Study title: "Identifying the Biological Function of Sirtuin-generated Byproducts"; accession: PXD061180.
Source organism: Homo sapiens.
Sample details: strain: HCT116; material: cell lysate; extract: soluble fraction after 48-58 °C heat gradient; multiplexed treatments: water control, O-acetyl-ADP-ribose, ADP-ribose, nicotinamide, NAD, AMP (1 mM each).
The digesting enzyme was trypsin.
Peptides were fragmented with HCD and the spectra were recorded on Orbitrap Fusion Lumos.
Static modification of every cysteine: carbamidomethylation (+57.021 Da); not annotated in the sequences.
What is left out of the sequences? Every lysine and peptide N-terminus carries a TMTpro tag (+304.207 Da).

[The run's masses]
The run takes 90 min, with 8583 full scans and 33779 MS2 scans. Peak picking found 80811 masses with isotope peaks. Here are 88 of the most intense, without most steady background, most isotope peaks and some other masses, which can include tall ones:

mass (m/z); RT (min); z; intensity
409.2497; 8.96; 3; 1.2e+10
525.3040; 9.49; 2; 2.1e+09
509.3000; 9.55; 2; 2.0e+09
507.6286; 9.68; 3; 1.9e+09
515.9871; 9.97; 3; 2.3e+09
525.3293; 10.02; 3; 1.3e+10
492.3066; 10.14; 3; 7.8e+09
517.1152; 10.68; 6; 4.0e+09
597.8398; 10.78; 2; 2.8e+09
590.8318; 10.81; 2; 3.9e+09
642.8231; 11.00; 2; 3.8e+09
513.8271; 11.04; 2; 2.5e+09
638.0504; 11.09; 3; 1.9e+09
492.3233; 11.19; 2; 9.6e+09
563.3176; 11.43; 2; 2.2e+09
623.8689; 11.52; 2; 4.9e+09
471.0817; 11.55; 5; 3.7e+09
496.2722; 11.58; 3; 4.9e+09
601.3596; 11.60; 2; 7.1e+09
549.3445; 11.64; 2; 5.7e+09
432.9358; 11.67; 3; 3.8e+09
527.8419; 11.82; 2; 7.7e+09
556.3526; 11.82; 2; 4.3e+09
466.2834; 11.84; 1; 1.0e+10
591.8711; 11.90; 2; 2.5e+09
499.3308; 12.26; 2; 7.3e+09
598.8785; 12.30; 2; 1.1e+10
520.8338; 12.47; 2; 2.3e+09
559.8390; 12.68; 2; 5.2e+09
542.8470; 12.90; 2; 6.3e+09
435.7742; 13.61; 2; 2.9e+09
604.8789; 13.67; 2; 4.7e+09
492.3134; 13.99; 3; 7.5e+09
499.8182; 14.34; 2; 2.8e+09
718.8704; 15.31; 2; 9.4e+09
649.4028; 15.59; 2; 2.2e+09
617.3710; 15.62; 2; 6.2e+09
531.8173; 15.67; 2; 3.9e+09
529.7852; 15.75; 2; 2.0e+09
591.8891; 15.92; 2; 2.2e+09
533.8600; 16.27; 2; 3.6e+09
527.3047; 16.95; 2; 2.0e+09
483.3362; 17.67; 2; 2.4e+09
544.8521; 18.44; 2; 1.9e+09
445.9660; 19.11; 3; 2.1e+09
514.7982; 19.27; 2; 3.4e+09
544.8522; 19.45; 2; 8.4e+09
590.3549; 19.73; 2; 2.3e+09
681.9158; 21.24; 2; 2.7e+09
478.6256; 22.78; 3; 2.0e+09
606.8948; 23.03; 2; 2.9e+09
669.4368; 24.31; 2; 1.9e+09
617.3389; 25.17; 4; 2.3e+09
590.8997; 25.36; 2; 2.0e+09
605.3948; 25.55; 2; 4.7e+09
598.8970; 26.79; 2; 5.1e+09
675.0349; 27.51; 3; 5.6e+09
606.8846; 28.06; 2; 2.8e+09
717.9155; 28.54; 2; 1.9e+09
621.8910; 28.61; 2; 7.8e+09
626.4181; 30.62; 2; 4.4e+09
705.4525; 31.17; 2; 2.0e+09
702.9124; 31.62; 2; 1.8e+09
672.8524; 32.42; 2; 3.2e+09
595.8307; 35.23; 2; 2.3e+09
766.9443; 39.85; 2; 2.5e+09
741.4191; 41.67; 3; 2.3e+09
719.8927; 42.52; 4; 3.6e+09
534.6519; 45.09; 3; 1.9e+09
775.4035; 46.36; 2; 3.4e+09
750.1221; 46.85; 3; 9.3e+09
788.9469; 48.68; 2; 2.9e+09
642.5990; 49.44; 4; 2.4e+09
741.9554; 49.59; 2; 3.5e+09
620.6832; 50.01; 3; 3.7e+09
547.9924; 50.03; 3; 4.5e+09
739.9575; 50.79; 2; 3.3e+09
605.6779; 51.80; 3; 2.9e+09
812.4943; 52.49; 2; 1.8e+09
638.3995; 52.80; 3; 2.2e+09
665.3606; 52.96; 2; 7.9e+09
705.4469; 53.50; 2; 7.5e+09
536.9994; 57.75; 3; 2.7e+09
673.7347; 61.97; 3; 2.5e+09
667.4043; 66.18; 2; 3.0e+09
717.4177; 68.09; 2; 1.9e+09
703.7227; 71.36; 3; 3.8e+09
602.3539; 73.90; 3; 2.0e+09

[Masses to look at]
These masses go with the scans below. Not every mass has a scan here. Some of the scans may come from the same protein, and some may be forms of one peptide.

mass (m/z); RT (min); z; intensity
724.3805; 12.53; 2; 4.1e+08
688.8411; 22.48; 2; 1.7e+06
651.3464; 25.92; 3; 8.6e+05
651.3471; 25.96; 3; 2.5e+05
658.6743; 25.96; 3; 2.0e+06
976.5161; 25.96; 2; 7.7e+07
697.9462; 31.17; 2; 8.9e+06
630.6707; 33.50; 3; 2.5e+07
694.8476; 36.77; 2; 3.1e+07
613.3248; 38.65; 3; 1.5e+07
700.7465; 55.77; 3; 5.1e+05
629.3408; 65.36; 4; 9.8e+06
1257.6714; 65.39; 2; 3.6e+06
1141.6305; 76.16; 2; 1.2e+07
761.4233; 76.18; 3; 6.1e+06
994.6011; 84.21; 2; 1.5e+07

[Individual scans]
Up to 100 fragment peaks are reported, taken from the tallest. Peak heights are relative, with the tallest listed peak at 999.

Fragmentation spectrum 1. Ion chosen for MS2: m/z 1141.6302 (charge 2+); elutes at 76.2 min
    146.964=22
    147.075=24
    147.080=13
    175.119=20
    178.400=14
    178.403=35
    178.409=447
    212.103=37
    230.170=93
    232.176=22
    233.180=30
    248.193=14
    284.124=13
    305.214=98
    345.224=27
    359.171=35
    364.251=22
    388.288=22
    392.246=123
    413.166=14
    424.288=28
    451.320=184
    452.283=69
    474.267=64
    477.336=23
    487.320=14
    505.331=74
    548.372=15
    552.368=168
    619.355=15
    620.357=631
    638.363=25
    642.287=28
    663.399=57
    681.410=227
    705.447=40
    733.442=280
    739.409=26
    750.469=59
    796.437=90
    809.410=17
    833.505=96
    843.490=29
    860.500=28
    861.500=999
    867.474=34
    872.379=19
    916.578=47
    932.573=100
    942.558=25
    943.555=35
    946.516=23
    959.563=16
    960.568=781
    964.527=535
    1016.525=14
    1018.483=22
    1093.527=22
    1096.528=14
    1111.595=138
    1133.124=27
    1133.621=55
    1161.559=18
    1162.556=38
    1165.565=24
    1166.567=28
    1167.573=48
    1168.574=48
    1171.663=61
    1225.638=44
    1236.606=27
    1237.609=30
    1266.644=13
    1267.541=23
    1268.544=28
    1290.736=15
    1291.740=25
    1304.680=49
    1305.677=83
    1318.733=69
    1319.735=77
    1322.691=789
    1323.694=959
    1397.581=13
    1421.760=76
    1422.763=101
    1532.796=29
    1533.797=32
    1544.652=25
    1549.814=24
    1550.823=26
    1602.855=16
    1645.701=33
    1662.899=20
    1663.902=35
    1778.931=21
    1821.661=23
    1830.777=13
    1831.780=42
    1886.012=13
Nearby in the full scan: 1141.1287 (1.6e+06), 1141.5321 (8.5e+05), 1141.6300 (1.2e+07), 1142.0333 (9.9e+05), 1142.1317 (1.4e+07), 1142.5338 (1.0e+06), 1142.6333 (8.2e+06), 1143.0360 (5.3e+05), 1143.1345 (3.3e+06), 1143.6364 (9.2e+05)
Peptide: SLDIQVPNFPADETK
Conf.: 99%
From: Glutamine--tRNA ligase (QARS1, P47897)
Assigned peaks: 451.320 -> y1; 552.368 -> y2; 681.410 -> y3; 796.437 -> y4; 867.474 -> y5; 964.527 -> y6; 1111.595 -> y7; 1225.638 -> y8; 1322.691 -> y9; 1421.760 -> y10; 1549.814 -> y11; 1662.899 -> y12; 392.246 -> b1; 505.331 -> b2; 620.357 -> b3; 733.442 -> b4; 861.500 -> b5; 960.568 -> b6; 1171.663 -> b8; 1318.733 -> b9; 663.399 -> y3-H2O; 946.516 -> y6-H2O; 1304.680 -> y9-H2O; 1532.796 -> y11-NH3; 487.320 -> b2-H2O; 843.490 -> b5-H2O; 942.558 -> b6-H2O; 364.251 -> a1; 477.336 -> a2; 705.447 -> a4; 833.505 -> a5; 932.573 -> a6; 1290.736 -> a9; 1133.124 -> precursor-NH3^2; 212.103 -> internal PN; 284.124 -> internal PAD; 359.171 -> internal PNF; 413.166 -> internal PADE; 642.287 -> internal PNFPAD; 305.214 -> intact tag; 1133.621 -> precursor-NH3^2+i; 1319.735 -> b9+i; 1323.694 -> y9+i; 1422.763 -> y10+i; 1533.797 -> y11-NH3+i; 1550.823 -> y11+i; 1663.902 -> y12+i
Probably mixed in: FWTFETGCTVCDEGLR [z=2] - 175.119 -> y1; 345.224 -> y3; 474.267 -> y4; 638.363 -> b2; 739.409 -> b3; 1267.541 -> y11; 1830.777 -> y15

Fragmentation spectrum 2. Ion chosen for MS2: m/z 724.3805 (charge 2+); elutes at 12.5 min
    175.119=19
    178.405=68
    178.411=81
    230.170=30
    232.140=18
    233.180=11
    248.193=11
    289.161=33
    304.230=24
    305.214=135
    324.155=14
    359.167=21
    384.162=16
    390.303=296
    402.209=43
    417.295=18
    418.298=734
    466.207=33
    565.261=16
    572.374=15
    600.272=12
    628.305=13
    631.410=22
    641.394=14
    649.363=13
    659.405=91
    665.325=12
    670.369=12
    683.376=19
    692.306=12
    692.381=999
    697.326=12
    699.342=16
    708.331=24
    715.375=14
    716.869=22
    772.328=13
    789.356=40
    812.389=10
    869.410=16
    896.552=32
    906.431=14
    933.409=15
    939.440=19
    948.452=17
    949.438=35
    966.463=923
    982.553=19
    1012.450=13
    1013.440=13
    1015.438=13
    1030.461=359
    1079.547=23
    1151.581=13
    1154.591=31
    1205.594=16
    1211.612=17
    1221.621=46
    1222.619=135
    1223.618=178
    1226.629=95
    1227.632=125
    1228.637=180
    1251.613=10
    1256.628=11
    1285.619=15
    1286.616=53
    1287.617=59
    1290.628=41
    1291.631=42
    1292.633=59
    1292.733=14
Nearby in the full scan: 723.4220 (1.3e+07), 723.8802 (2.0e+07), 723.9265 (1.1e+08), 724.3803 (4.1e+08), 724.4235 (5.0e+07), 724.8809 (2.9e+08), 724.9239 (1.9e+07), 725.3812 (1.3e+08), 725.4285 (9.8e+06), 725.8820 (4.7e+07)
Peptide: IPGSPPESM[Oxidation]GR
Conf.: 99%
From: Rab GDP dissociation inhibitor beta (GDI2, P50395)
Assigned peaks: 175.119 -> y1; 232.140 -> y2; 466.207 -> y4; 692.306 -> y6; 789.356 -> y7; 933.409 -> y9; 1030.461 -> y10; 418.298 -> b1; 572.374 -> b3; 659.405 -> b4; 982.553 -> b7; 402.209 -> y4-CH4SO; 628.305 -> y6-CH4SO; 772.328 -> y7-NH3; 812.389 -> y8-CH4SO; 869.410 -> y9-CH4SO; 966.463 -> y10-CH4SO; 1012.450 -> y10-H2O; 1013.440 -> y10-NH3; 641.394 -> b4-H2O; 390.303 -> a1; 631.410 -> a4; 692.381 -> precursor-CH4SO^2; 715.375 -> precursor-H2O^2; 324.155 -> internal PPE; 565.261 -> internal PGSPPE; 305.214 -> intact tag

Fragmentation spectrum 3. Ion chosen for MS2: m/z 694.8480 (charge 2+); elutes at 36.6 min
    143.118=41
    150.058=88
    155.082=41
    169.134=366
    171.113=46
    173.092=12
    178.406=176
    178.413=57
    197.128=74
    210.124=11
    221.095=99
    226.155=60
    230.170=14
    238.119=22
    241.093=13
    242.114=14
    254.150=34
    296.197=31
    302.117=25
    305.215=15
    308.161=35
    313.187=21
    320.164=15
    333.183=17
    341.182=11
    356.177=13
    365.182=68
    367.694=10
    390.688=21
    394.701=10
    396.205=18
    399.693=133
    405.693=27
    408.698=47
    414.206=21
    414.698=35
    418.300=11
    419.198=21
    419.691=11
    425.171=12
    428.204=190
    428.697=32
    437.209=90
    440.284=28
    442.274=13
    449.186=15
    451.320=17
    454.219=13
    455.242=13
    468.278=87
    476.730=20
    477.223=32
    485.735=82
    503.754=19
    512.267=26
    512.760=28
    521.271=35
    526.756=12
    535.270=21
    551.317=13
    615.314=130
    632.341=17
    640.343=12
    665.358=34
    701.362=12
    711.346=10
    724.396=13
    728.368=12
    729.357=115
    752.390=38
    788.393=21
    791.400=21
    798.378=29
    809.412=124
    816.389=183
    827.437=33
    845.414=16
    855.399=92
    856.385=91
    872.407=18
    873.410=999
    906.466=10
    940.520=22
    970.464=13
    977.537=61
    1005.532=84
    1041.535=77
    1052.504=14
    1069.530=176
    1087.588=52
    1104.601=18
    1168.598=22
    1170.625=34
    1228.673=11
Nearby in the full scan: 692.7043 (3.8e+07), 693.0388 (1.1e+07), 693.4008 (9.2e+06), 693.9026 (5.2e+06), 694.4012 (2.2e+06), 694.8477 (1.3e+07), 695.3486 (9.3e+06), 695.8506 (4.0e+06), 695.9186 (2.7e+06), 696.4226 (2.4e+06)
Peptide: YM[Oxidation]NSGPVVAM
Conf.: 99%
From: Nucleoside diphosphate kinase B (NME2, P22392) (or a close relative)
Assigned peaks: 150.058 -> y1; 221.095 -> y2; 320.164 -> y3; 468.278 -> b1; 615.314 -> b2; 729.357 -> b3; 816.389 -> b4; 873.410 -> b5; 970.464 -> b6; 1069.530 -> b7; 1168.598 -> b8; 551.317 -> b2-CH4SO; 665.358 -> b3-CH4SO; 711.346 -> b3-H2O; 752.390 -> b4-CH4SO; 798.378 -> b4-H2O; 809.412 -> b5-CH4SO; 855.399 -> b5-H2O; 856.385 -> b5-NH3; 906.466 -> b6-CH4SO; 1005.532 -> b7-CH4SO; 1052.504 -> b7-NH3; 1104.601 -> b8-CH4SO; 440.284 -> a1; 701.362 -> a3; 788.393 -> a4; 845.414 -> a5; 1041.535 -> a7; 143.118 -> internal VA-CO; 155.082 -> internal GP; 169.134 -> internal PV-CO; 171.113 -> internal VA; 197.128 -> internal PV; 242.114 -> internal SGP; 254.150 -> internal GPV; 296.197 -> internal PVV; 341.182 -> internal SGPV; 305.215 -> intact tag

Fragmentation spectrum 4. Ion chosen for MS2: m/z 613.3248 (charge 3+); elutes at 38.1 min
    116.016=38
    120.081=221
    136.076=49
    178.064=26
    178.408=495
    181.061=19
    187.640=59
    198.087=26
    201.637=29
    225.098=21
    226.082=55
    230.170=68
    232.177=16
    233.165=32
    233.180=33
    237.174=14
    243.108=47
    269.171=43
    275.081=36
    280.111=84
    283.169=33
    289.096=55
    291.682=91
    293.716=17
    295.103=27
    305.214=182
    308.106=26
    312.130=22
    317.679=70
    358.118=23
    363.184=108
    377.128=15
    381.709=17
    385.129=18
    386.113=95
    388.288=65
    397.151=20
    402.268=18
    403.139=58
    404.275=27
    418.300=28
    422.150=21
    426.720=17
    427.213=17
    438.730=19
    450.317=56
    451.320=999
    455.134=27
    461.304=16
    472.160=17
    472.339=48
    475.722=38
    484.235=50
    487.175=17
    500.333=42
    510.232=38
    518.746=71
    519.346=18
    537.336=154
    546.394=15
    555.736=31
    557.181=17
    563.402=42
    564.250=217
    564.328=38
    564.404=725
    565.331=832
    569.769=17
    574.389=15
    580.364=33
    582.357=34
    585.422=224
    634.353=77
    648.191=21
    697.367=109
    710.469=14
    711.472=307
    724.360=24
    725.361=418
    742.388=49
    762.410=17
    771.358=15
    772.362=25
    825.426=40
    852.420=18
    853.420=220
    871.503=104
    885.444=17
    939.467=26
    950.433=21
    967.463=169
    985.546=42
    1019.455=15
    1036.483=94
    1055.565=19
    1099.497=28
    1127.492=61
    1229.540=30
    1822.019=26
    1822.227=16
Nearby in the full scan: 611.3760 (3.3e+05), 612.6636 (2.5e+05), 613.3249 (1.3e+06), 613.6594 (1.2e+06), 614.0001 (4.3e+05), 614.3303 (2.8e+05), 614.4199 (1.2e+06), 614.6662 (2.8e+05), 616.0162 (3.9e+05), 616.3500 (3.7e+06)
Peptide: PYCQNCFLK
Conf.: 99%
From: Paxillin (PXN, P49023)
Assigned peaks: 451.320 -> y1; 564.404 -> y2; 711.472 -> y3; 871.503 -> y4; 985.546 -> y5; 402.268 -> b1; 565.331 -> b2; 725.361 -> b3; 853.420 -> b4; 967.463 -> b5; 1127.492 -> b6; 546.394 -> y2-H2O; 950.433 -> b5-NH3; 537.336 -> a2; 697.367 -> a3; 825.426 -> a4; 939.467 -> a5; 1099.497 -> a6; 243.108 -> internal QN; 275.081 -> internal NC; 280.111 -> internal CF-CO; 289.096 -> internal CQ; 308.106 -> internal CF; 403.139 -> internal CQN; 422.150 -> internal NCF; 120.081 -> immonium F; 136.076 -> immonium Y; 305.214 -> intact tag

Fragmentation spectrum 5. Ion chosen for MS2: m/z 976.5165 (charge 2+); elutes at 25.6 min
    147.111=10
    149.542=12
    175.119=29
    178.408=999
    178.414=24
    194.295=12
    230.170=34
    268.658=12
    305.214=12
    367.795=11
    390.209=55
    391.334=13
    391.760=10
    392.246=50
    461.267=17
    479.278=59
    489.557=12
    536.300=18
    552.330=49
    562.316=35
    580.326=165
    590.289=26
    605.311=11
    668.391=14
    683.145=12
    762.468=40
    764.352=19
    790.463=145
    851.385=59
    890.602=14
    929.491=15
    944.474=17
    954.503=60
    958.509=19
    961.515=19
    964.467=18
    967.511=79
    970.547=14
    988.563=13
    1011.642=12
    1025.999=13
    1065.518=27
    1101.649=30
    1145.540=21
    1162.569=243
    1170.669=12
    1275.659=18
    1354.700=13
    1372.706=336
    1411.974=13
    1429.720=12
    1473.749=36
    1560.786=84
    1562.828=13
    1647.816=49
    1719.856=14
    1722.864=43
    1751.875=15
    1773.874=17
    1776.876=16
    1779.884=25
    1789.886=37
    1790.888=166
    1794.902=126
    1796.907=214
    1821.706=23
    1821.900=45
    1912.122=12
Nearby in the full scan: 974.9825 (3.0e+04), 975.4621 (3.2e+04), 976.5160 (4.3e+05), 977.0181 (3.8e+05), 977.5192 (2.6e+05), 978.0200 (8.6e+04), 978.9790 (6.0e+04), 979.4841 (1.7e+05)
Peptide: SSTPLPTISSSAENTR
Conf.: 99%
From: Lamina-associated polypeptide 2, isoform alpha (TMPO, P42166)
Assigned peaks: 175.119 -> y1; 390.209 -> y3; 590.289 -> y5; 764.352 -> y7; 851.385 -> y8; 964.467 -> y9; 1065.518 -> y10; 1162.569 -> y11; 1275.659 -> y12; 1372.706 -> y13; 1473.749 -> y14; 1560.786 -> y15; 392.246 -> b1; 479.278 -> b2; 580.326 -> b3; 790.463 -> b5; 988.563 -> b7; 1101.649 -> b8; 1562.828 -> b13; 1145.540 -> y11-NH3; 1354.700 -> y13-H2O; 461.267 -> b2-H2O; 562.316 -> b3-H2O; 970.547 -> b7-H2O; 1170.669 -> b9-H2O; 552.330 -> a3; 762.468 -> a5; 967.511 -> precursor-H2O^2; 305.214 -> intact tag

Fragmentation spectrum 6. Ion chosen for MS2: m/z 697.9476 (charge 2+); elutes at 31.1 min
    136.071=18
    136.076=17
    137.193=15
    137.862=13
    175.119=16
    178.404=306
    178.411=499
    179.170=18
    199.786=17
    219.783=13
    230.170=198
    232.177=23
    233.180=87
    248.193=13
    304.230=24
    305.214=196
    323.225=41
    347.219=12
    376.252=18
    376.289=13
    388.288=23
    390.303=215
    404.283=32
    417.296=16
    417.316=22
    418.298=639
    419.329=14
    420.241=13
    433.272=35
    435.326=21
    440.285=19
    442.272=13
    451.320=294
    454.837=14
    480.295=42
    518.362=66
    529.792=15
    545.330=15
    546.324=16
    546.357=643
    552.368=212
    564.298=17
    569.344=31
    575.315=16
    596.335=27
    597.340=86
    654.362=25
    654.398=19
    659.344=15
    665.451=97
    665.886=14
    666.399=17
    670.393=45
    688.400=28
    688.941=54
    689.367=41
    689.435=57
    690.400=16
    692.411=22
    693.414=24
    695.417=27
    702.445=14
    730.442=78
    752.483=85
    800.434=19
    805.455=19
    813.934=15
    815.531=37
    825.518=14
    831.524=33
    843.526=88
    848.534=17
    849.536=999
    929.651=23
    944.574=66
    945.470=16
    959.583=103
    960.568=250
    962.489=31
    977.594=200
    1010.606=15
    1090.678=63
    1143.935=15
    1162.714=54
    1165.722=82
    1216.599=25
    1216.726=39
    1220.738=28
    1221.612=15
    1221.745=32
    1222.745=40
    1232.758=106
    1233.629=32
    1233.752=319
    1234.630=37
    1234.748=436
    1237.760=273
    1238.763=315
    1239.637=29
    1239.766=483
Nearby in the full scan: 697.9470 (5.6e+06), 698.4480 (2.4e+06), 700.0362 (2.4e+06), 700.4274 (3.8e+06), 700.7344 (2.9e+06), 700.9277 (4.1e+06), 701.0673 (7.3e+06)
Peptide: IQPSLTK
Conf.: 99%
From: F-box only protein 38 (FBXO38, Q6PIJ6)
Assigned peaks: 451.320 -> y1; 552.368 -> y2; 665.451 -> y3; 752.483 -> y4; 849.536 -> y5; 977.594 -> y6; 418.298 -> b1; 546.357 -> b2; 730.442 -> b4; 843.526 -> b5; 944.574 -> b6; 831.524 -> y5-H2O; 959.583 -> y6-H2O; 960.568 -> y6-NH3; 480.295 -> y6-H2O^2; 825.518 -> b5-H2O; 390.303 -> a1; 518.362 -> a2; 702.445 -> a4; 815.531 -> a5; 688.941 -> precursor-H2O^2; 689.435 -> precursor-NH3^2; 305.214 -> intact tag

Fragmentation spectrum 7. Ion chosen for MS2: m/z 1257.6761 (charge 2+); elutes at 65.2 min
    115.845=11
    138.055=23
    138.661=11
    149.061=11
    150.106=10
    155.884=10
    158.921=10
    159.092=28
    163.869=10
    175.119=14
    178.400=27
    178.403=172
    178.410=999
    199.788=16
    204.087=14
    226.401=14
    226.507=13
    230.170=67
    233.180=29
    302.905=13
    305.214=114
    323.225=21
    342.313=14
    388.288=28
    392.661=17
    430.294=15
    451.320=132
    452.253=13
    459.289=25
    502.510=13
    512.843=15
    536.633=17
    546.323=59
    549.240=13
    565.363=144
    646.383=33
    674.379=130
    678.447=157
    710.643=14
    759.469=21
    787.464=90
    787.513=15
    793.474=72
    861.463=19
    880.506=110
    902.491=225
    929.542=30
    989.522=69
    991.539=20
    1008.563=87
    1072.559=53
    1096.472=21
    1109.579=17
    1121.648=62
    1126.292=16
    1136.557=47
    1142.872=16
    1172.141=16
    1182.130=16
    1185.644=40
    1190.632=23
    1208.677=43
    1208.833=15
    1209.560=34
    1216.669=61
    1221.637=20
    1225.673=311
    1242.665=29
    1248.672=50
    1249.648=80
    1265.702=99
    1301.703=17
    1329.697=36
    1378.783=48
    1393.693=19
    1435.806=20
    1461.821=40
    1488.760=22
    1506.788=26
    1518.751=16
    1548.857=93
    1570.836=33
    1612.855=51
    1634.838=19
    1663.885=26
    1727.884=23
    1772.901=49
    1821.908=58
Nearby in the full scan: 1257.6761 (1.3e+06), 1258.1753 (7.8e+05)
Peptide: PGSQLDSM[Oxidation]LGSLQSDLNK
Conf.: 99%
From: Paxillin (PXN, P49023)
Assigned peaks: 451.320 -> y1; 565.363 -> y2; 678.447 -> y3; 793.474 -> y4; 880.506 -> y5; 1008.563 -> y6; 1121.648 -> y7; 1208.677 -> y8; 1265.702 -> y9; 1378.783 -> y10; 1612.855 -> y12; 1727.884 -> y13; 459.289 -> b2; 546.323 -> b3; 674.379 -> b4; 787.464 -> b5; 902.491 -> b6; 989.522 -> b7; 1136.557 -> b8; 1249.648 -> b9; 1393.693 -> b11; 1506.788 -> b12; 1634.838 -> b13; 991.539 -> y6-NH3; 1461.821 -> y11-CH4SO; 1548.857 -> y12-CH4SO; 1663.885 -> y13-CH4SO; 1072.559 -> b8-CH4SO; 1185.644 -> b9-CH4SO; 1242.665 -> b10-CH4SO; 1329.697 -> b11-CH4SO; 1488.760 -> b12-H2O; 1570.836 -> b13-CH4SO; 1772.901 -> b15-CH4SO; 646.383 -> a4; 759.469 -> a5; 1225.673 -> precursor-CH4SO^2; 1248.672 -> precursor-H2O^2; 305.214 -> intact tag

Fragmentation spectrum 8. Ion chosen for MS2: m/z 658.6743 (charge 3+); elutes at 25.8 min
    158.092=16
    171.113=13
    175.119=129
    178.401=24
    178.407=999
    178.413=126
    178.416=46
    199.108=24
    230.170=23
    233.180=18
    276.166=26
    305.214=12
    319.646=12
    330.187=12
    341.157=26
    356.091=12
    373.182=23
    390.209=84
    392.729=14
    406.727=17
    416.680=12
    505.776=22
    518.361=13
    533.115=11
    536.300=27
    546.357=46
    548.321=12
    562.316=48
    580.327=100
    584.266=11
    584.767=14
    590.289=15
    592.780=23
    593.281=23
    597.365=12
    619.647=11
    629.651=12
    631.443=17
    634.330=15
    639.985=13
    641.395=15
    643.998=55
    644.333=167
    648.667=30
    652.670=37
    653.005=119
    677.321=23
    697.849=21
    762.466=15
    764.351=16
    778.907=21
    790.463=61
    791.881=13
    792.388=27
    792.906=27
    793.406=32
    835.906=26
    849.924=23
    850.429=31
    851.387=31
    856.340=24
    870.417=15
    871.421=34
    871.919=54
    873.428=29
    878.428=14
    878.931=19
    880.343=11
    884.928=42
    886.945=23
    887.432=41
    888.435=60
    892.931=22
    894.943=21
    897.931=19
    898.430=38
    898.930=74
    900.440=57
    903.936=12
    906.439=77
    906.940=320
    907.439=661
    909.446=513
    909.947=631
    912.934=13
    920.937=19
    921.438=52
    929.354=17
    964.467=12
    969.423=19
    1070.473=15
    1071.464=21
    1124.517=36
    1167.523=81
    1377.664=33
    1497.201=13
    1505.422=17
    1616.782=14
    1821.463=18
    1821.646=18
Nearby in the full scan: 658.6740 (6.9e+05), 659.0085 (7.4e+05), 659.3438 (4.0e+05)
Peptide: no reliable match

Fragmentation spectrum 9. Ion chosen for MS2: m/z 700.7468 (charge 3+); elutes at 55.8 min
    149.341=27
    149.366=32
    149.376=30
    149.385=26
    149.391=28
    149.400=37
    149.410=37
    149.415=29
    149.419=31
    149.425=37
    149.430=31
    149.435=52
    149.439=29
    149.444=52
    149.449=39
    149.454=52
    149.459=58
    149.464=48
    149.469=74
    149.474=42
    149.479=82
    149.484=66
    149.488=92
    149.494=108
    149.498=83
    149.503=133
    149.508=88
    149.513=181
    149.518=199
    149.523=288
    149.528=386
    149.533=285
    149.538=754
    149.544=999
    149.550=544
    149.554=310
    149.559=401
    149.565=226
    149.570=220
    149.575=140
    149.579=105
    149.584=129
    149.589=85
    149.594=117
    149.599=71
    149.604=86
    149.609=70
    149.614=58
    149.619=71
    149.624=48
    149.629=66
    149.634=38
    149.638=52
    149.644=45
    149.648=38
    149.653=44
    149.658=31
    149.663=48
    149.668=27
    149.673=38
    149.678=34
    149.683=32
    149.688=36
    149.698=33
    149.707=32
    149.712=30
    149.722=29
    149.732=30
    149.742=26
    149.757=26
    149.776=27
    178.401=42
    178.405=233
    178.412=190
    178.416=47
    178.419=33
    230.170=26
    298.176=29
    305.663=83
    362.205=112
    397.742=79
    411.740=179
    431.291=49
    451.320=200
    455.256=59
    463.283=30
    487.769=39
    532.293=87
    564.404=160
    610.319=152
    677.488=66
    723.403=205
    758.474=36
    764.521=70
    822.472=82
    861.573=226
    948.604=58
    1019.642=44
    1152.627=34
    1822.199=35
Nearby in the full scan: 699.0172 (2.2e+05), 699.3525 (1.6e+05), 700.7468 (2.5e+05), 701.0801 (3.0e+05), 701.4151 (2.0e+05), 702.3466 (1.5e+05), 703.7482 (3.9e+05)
Peptide: SAM[Oxidation]LVSTAASPSLIK
Conf.: 90%
From: Lamina-associated polypeptide 2, isoform alpha (TMPO, P42166)
Assigned peaks: 451.320 -> y1; 564.404 -> y2; 677.488 -> y3; 764.521 -> y4; 861.573 -> y5; 431.291 -> y5^2; 948.604 -> y6; 1019.642 -> y7; 463.283 -> b2; 610.319 -> b3; 723.403 -> b4; 822.472 -> b5; 1152.627 -> b9; 758.474 -> b5-CH4SO

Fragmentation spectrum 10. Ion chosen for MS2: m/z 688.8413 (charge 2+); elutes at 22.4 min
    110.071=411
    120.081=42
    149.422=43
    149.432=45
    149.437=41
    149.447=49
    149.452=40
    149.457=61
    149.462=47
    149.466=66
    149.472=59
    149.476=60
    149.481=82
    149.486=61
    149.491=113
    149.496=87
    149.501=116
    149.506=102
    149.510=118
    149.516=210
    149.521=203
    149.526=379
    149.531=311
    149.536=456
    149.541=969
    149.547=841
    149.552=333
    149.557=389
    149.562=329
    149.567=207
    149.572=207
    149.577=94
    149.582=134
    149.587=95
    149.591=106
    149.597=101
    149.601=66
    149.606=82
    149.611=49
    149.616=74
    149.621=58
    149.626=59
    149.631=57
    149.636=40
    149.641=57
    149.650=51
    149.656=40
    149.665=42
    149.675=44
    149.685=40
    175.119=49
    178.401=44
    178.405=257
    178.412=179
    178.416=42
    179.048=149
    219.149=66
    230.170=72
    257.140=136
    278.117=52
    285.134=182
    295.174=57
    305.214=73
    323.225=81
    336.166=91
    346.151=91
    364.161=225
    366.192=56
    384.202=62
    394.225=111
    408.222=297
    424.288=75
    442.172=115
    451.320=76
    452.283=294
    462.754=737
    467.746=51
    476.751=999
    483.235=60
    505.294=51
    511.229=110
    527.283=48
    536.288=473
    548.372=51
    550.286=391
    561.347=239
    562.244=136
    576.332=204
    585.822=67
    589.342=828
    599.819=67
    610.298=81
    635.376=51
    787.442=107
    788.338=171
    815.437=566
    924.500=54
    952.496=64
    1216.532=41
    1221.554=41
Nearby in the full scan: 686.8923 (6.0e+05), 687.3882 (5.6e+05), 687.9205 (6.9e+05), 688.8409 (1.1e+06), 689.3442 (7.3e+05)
Peptide: FHPEHFVC
Conf.: 99%
From: Paxillin (PXN, P49023) (or a close relative)
Assigned peaks: 179.048 -> y1; 278.117 -> y2; 562.244 -> y4; 346.151 -> y5^2; 788.338 -> y6; 452.283 -> b1; 589.342 -> b2; 815.437 -> b4; 408.222 -> b4^2; 952.496 -> b5; 476.751 -> b5^2; 550.286 -> b6^2; 599.819 -> b7^2; 467.746 -> b5-H2O^2; 424.288 -> a1; 561.347 -> a2; 787.442 -> a4; 924.500 -> a5; 364.161 -> internal HPE; 384.202 -> internal HFV; 511.229 -> internal PEHF; 610.298 -> internal PEHFV; 110.071 -> immonium H; 120.081 -> immonium F; 305.214 -> intact tag

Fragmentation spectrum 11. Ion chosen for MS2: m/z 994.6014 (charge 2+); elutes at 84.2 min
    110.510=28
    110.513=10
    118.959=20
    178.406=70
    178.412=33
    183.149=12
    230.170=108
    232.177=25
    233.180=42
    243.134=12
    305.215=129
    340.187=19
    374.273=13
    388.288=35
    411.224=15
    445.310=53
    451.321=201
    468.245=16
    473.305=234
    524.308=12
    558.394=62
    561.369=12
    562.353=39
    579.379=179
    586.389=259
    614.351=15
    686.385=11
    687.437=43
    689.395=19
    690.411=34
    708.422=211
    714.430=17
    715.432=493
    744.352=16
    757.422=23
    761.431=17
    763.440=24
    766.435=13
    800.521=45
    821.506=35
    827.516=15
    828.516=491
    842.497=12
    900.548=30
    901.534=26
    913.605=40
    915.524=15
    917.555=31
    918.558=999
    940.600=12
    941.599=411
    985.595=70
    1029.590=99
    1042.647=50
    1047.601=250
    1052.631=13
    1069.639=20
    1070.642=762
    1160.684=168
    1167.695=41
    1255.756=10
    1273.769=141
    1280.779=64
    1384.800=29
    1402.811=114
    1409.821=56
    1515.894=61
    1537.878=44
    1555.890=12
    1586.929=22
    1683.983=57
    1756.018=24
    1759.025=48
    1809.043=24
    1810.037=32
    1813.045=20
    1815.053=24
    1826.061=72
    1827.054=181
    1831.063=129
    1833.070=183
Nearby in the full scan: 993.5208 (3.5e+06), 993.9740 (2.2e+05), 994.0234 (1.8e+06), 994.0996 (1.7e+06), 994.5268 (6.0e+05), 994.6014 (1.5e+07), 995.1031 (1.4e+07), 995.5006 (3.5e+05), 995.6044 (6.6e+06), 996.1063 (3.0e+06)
Peptide: PALELLEPIEQK
Conf.: 99%
From: Rab GDP dissociation inhibitor beta (GDI2, P50395)
Assigned peaks: 451.321 -> y1; 579.379 -> y2; 708.422 -> y3; 821.506 -> y4; 918.558 -> y5; 1047.601 -> y6; 524.308 -> y6^2; 1160.684 -> y7; 1273.769 -> y8; 1402.811 -> y9; 1515.894 -> y10; 1586.929 -> y11; 473.305 -> b2; 586.389 -> b3; 715.432 -> b4; 828.516 -> b5; 941.599 -> b6; 1070.642 -> b7; 1167.695 -> b8; 1280.779 -> b9; 1409.821 -> b10; 1537.878 -> b11; 561.369 -> y2-H2O; 562.353 -> y2-NH3; 690.411 -> y3-H2O; 900.548 -> y5-H2O; 901.534 -> y5-NH3; 1029.590 -> y6-H2O; 1255.756 -> y8-H2O; 1384.800 -> y9-H2O; 1052.631 -> b7-H2O; 374.273 -> a1; 445.310 -> a2; 558.394 -> a3; 687.437 -> a4; 800.521 -> a5; 913.605 -> a6; 1042.647 -> a7; 985.595 -> precursor-H2O^2; 243.134 -> internal LE; 340.187 -> internal LEP; 468.245 -> internal PIEQ; 305.215 -> intact tag

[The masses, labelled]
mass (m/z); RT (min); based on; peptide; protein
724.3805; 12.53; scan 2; IPGSPPESM[Oxidation]GR; GDI2
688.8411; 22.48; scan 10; FHPEHFVC; PXN (or a close relative)
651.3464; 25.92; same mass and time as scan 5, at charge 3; SSTPLPTISSSAENTR; TMPO
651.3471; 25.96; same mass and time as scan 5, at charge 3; SSTPLPTISSSAENTR; TMPO
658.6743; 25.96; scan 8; unknown; -
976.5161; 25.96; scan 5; SSTPLPTISSSAENTR; TMPO
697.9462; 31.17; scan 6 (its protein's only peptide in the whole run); IQPSLTK; FBXO38 (rests on one peptide)
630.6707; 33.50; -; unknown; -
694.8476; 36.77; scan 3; YM[Oxidation]NSGPVVAM; NME2 (or a close relative)
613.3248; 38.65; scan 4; PYCQNCFLK; PXN
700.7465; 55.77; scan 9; SAM[Oxidation]LVSTAASPSLIK; TMPO
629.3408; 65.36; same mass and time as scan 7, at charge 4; PGSQLDSM[Oxidation]LGSLQSDLNK; PXN
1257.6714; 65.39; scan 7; PGSQLDSM[Oxidation]LGSLQSDLNK; PXN
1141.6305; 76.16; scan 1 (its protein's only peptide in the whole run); SLDIQVPNFPADETK; QARS1 (rests on one peptide)
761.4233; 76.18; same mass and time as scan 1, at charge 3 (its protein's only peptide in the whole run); SLDIQVPNFPADETK; QARS1 (rests on one peptide)
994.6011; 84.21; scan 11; PALELLEPIEQK; GDI2

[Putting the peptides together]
- Scans 2 and 11: 2 peptides of Rab GDP dissociation inhibitor beta (GDI2, P50395). These scans cover residues 58-68 and 368-379 of its 445 residues.
- Scans 4, 7 and 10: 3 peptides of Paxillin (PXN, P49023). These scans cover residues 330-347, 554-561 and 580-588 of its 591 residues. 1 of the peptides could also come from a close relative.
- Scans 5 and 9: 2 peptides of Lamina-associated polypeptide 2, isoform alpha (TMPO, P42166). These scans cover residues 158-173 and 301-315 of its 694 residues.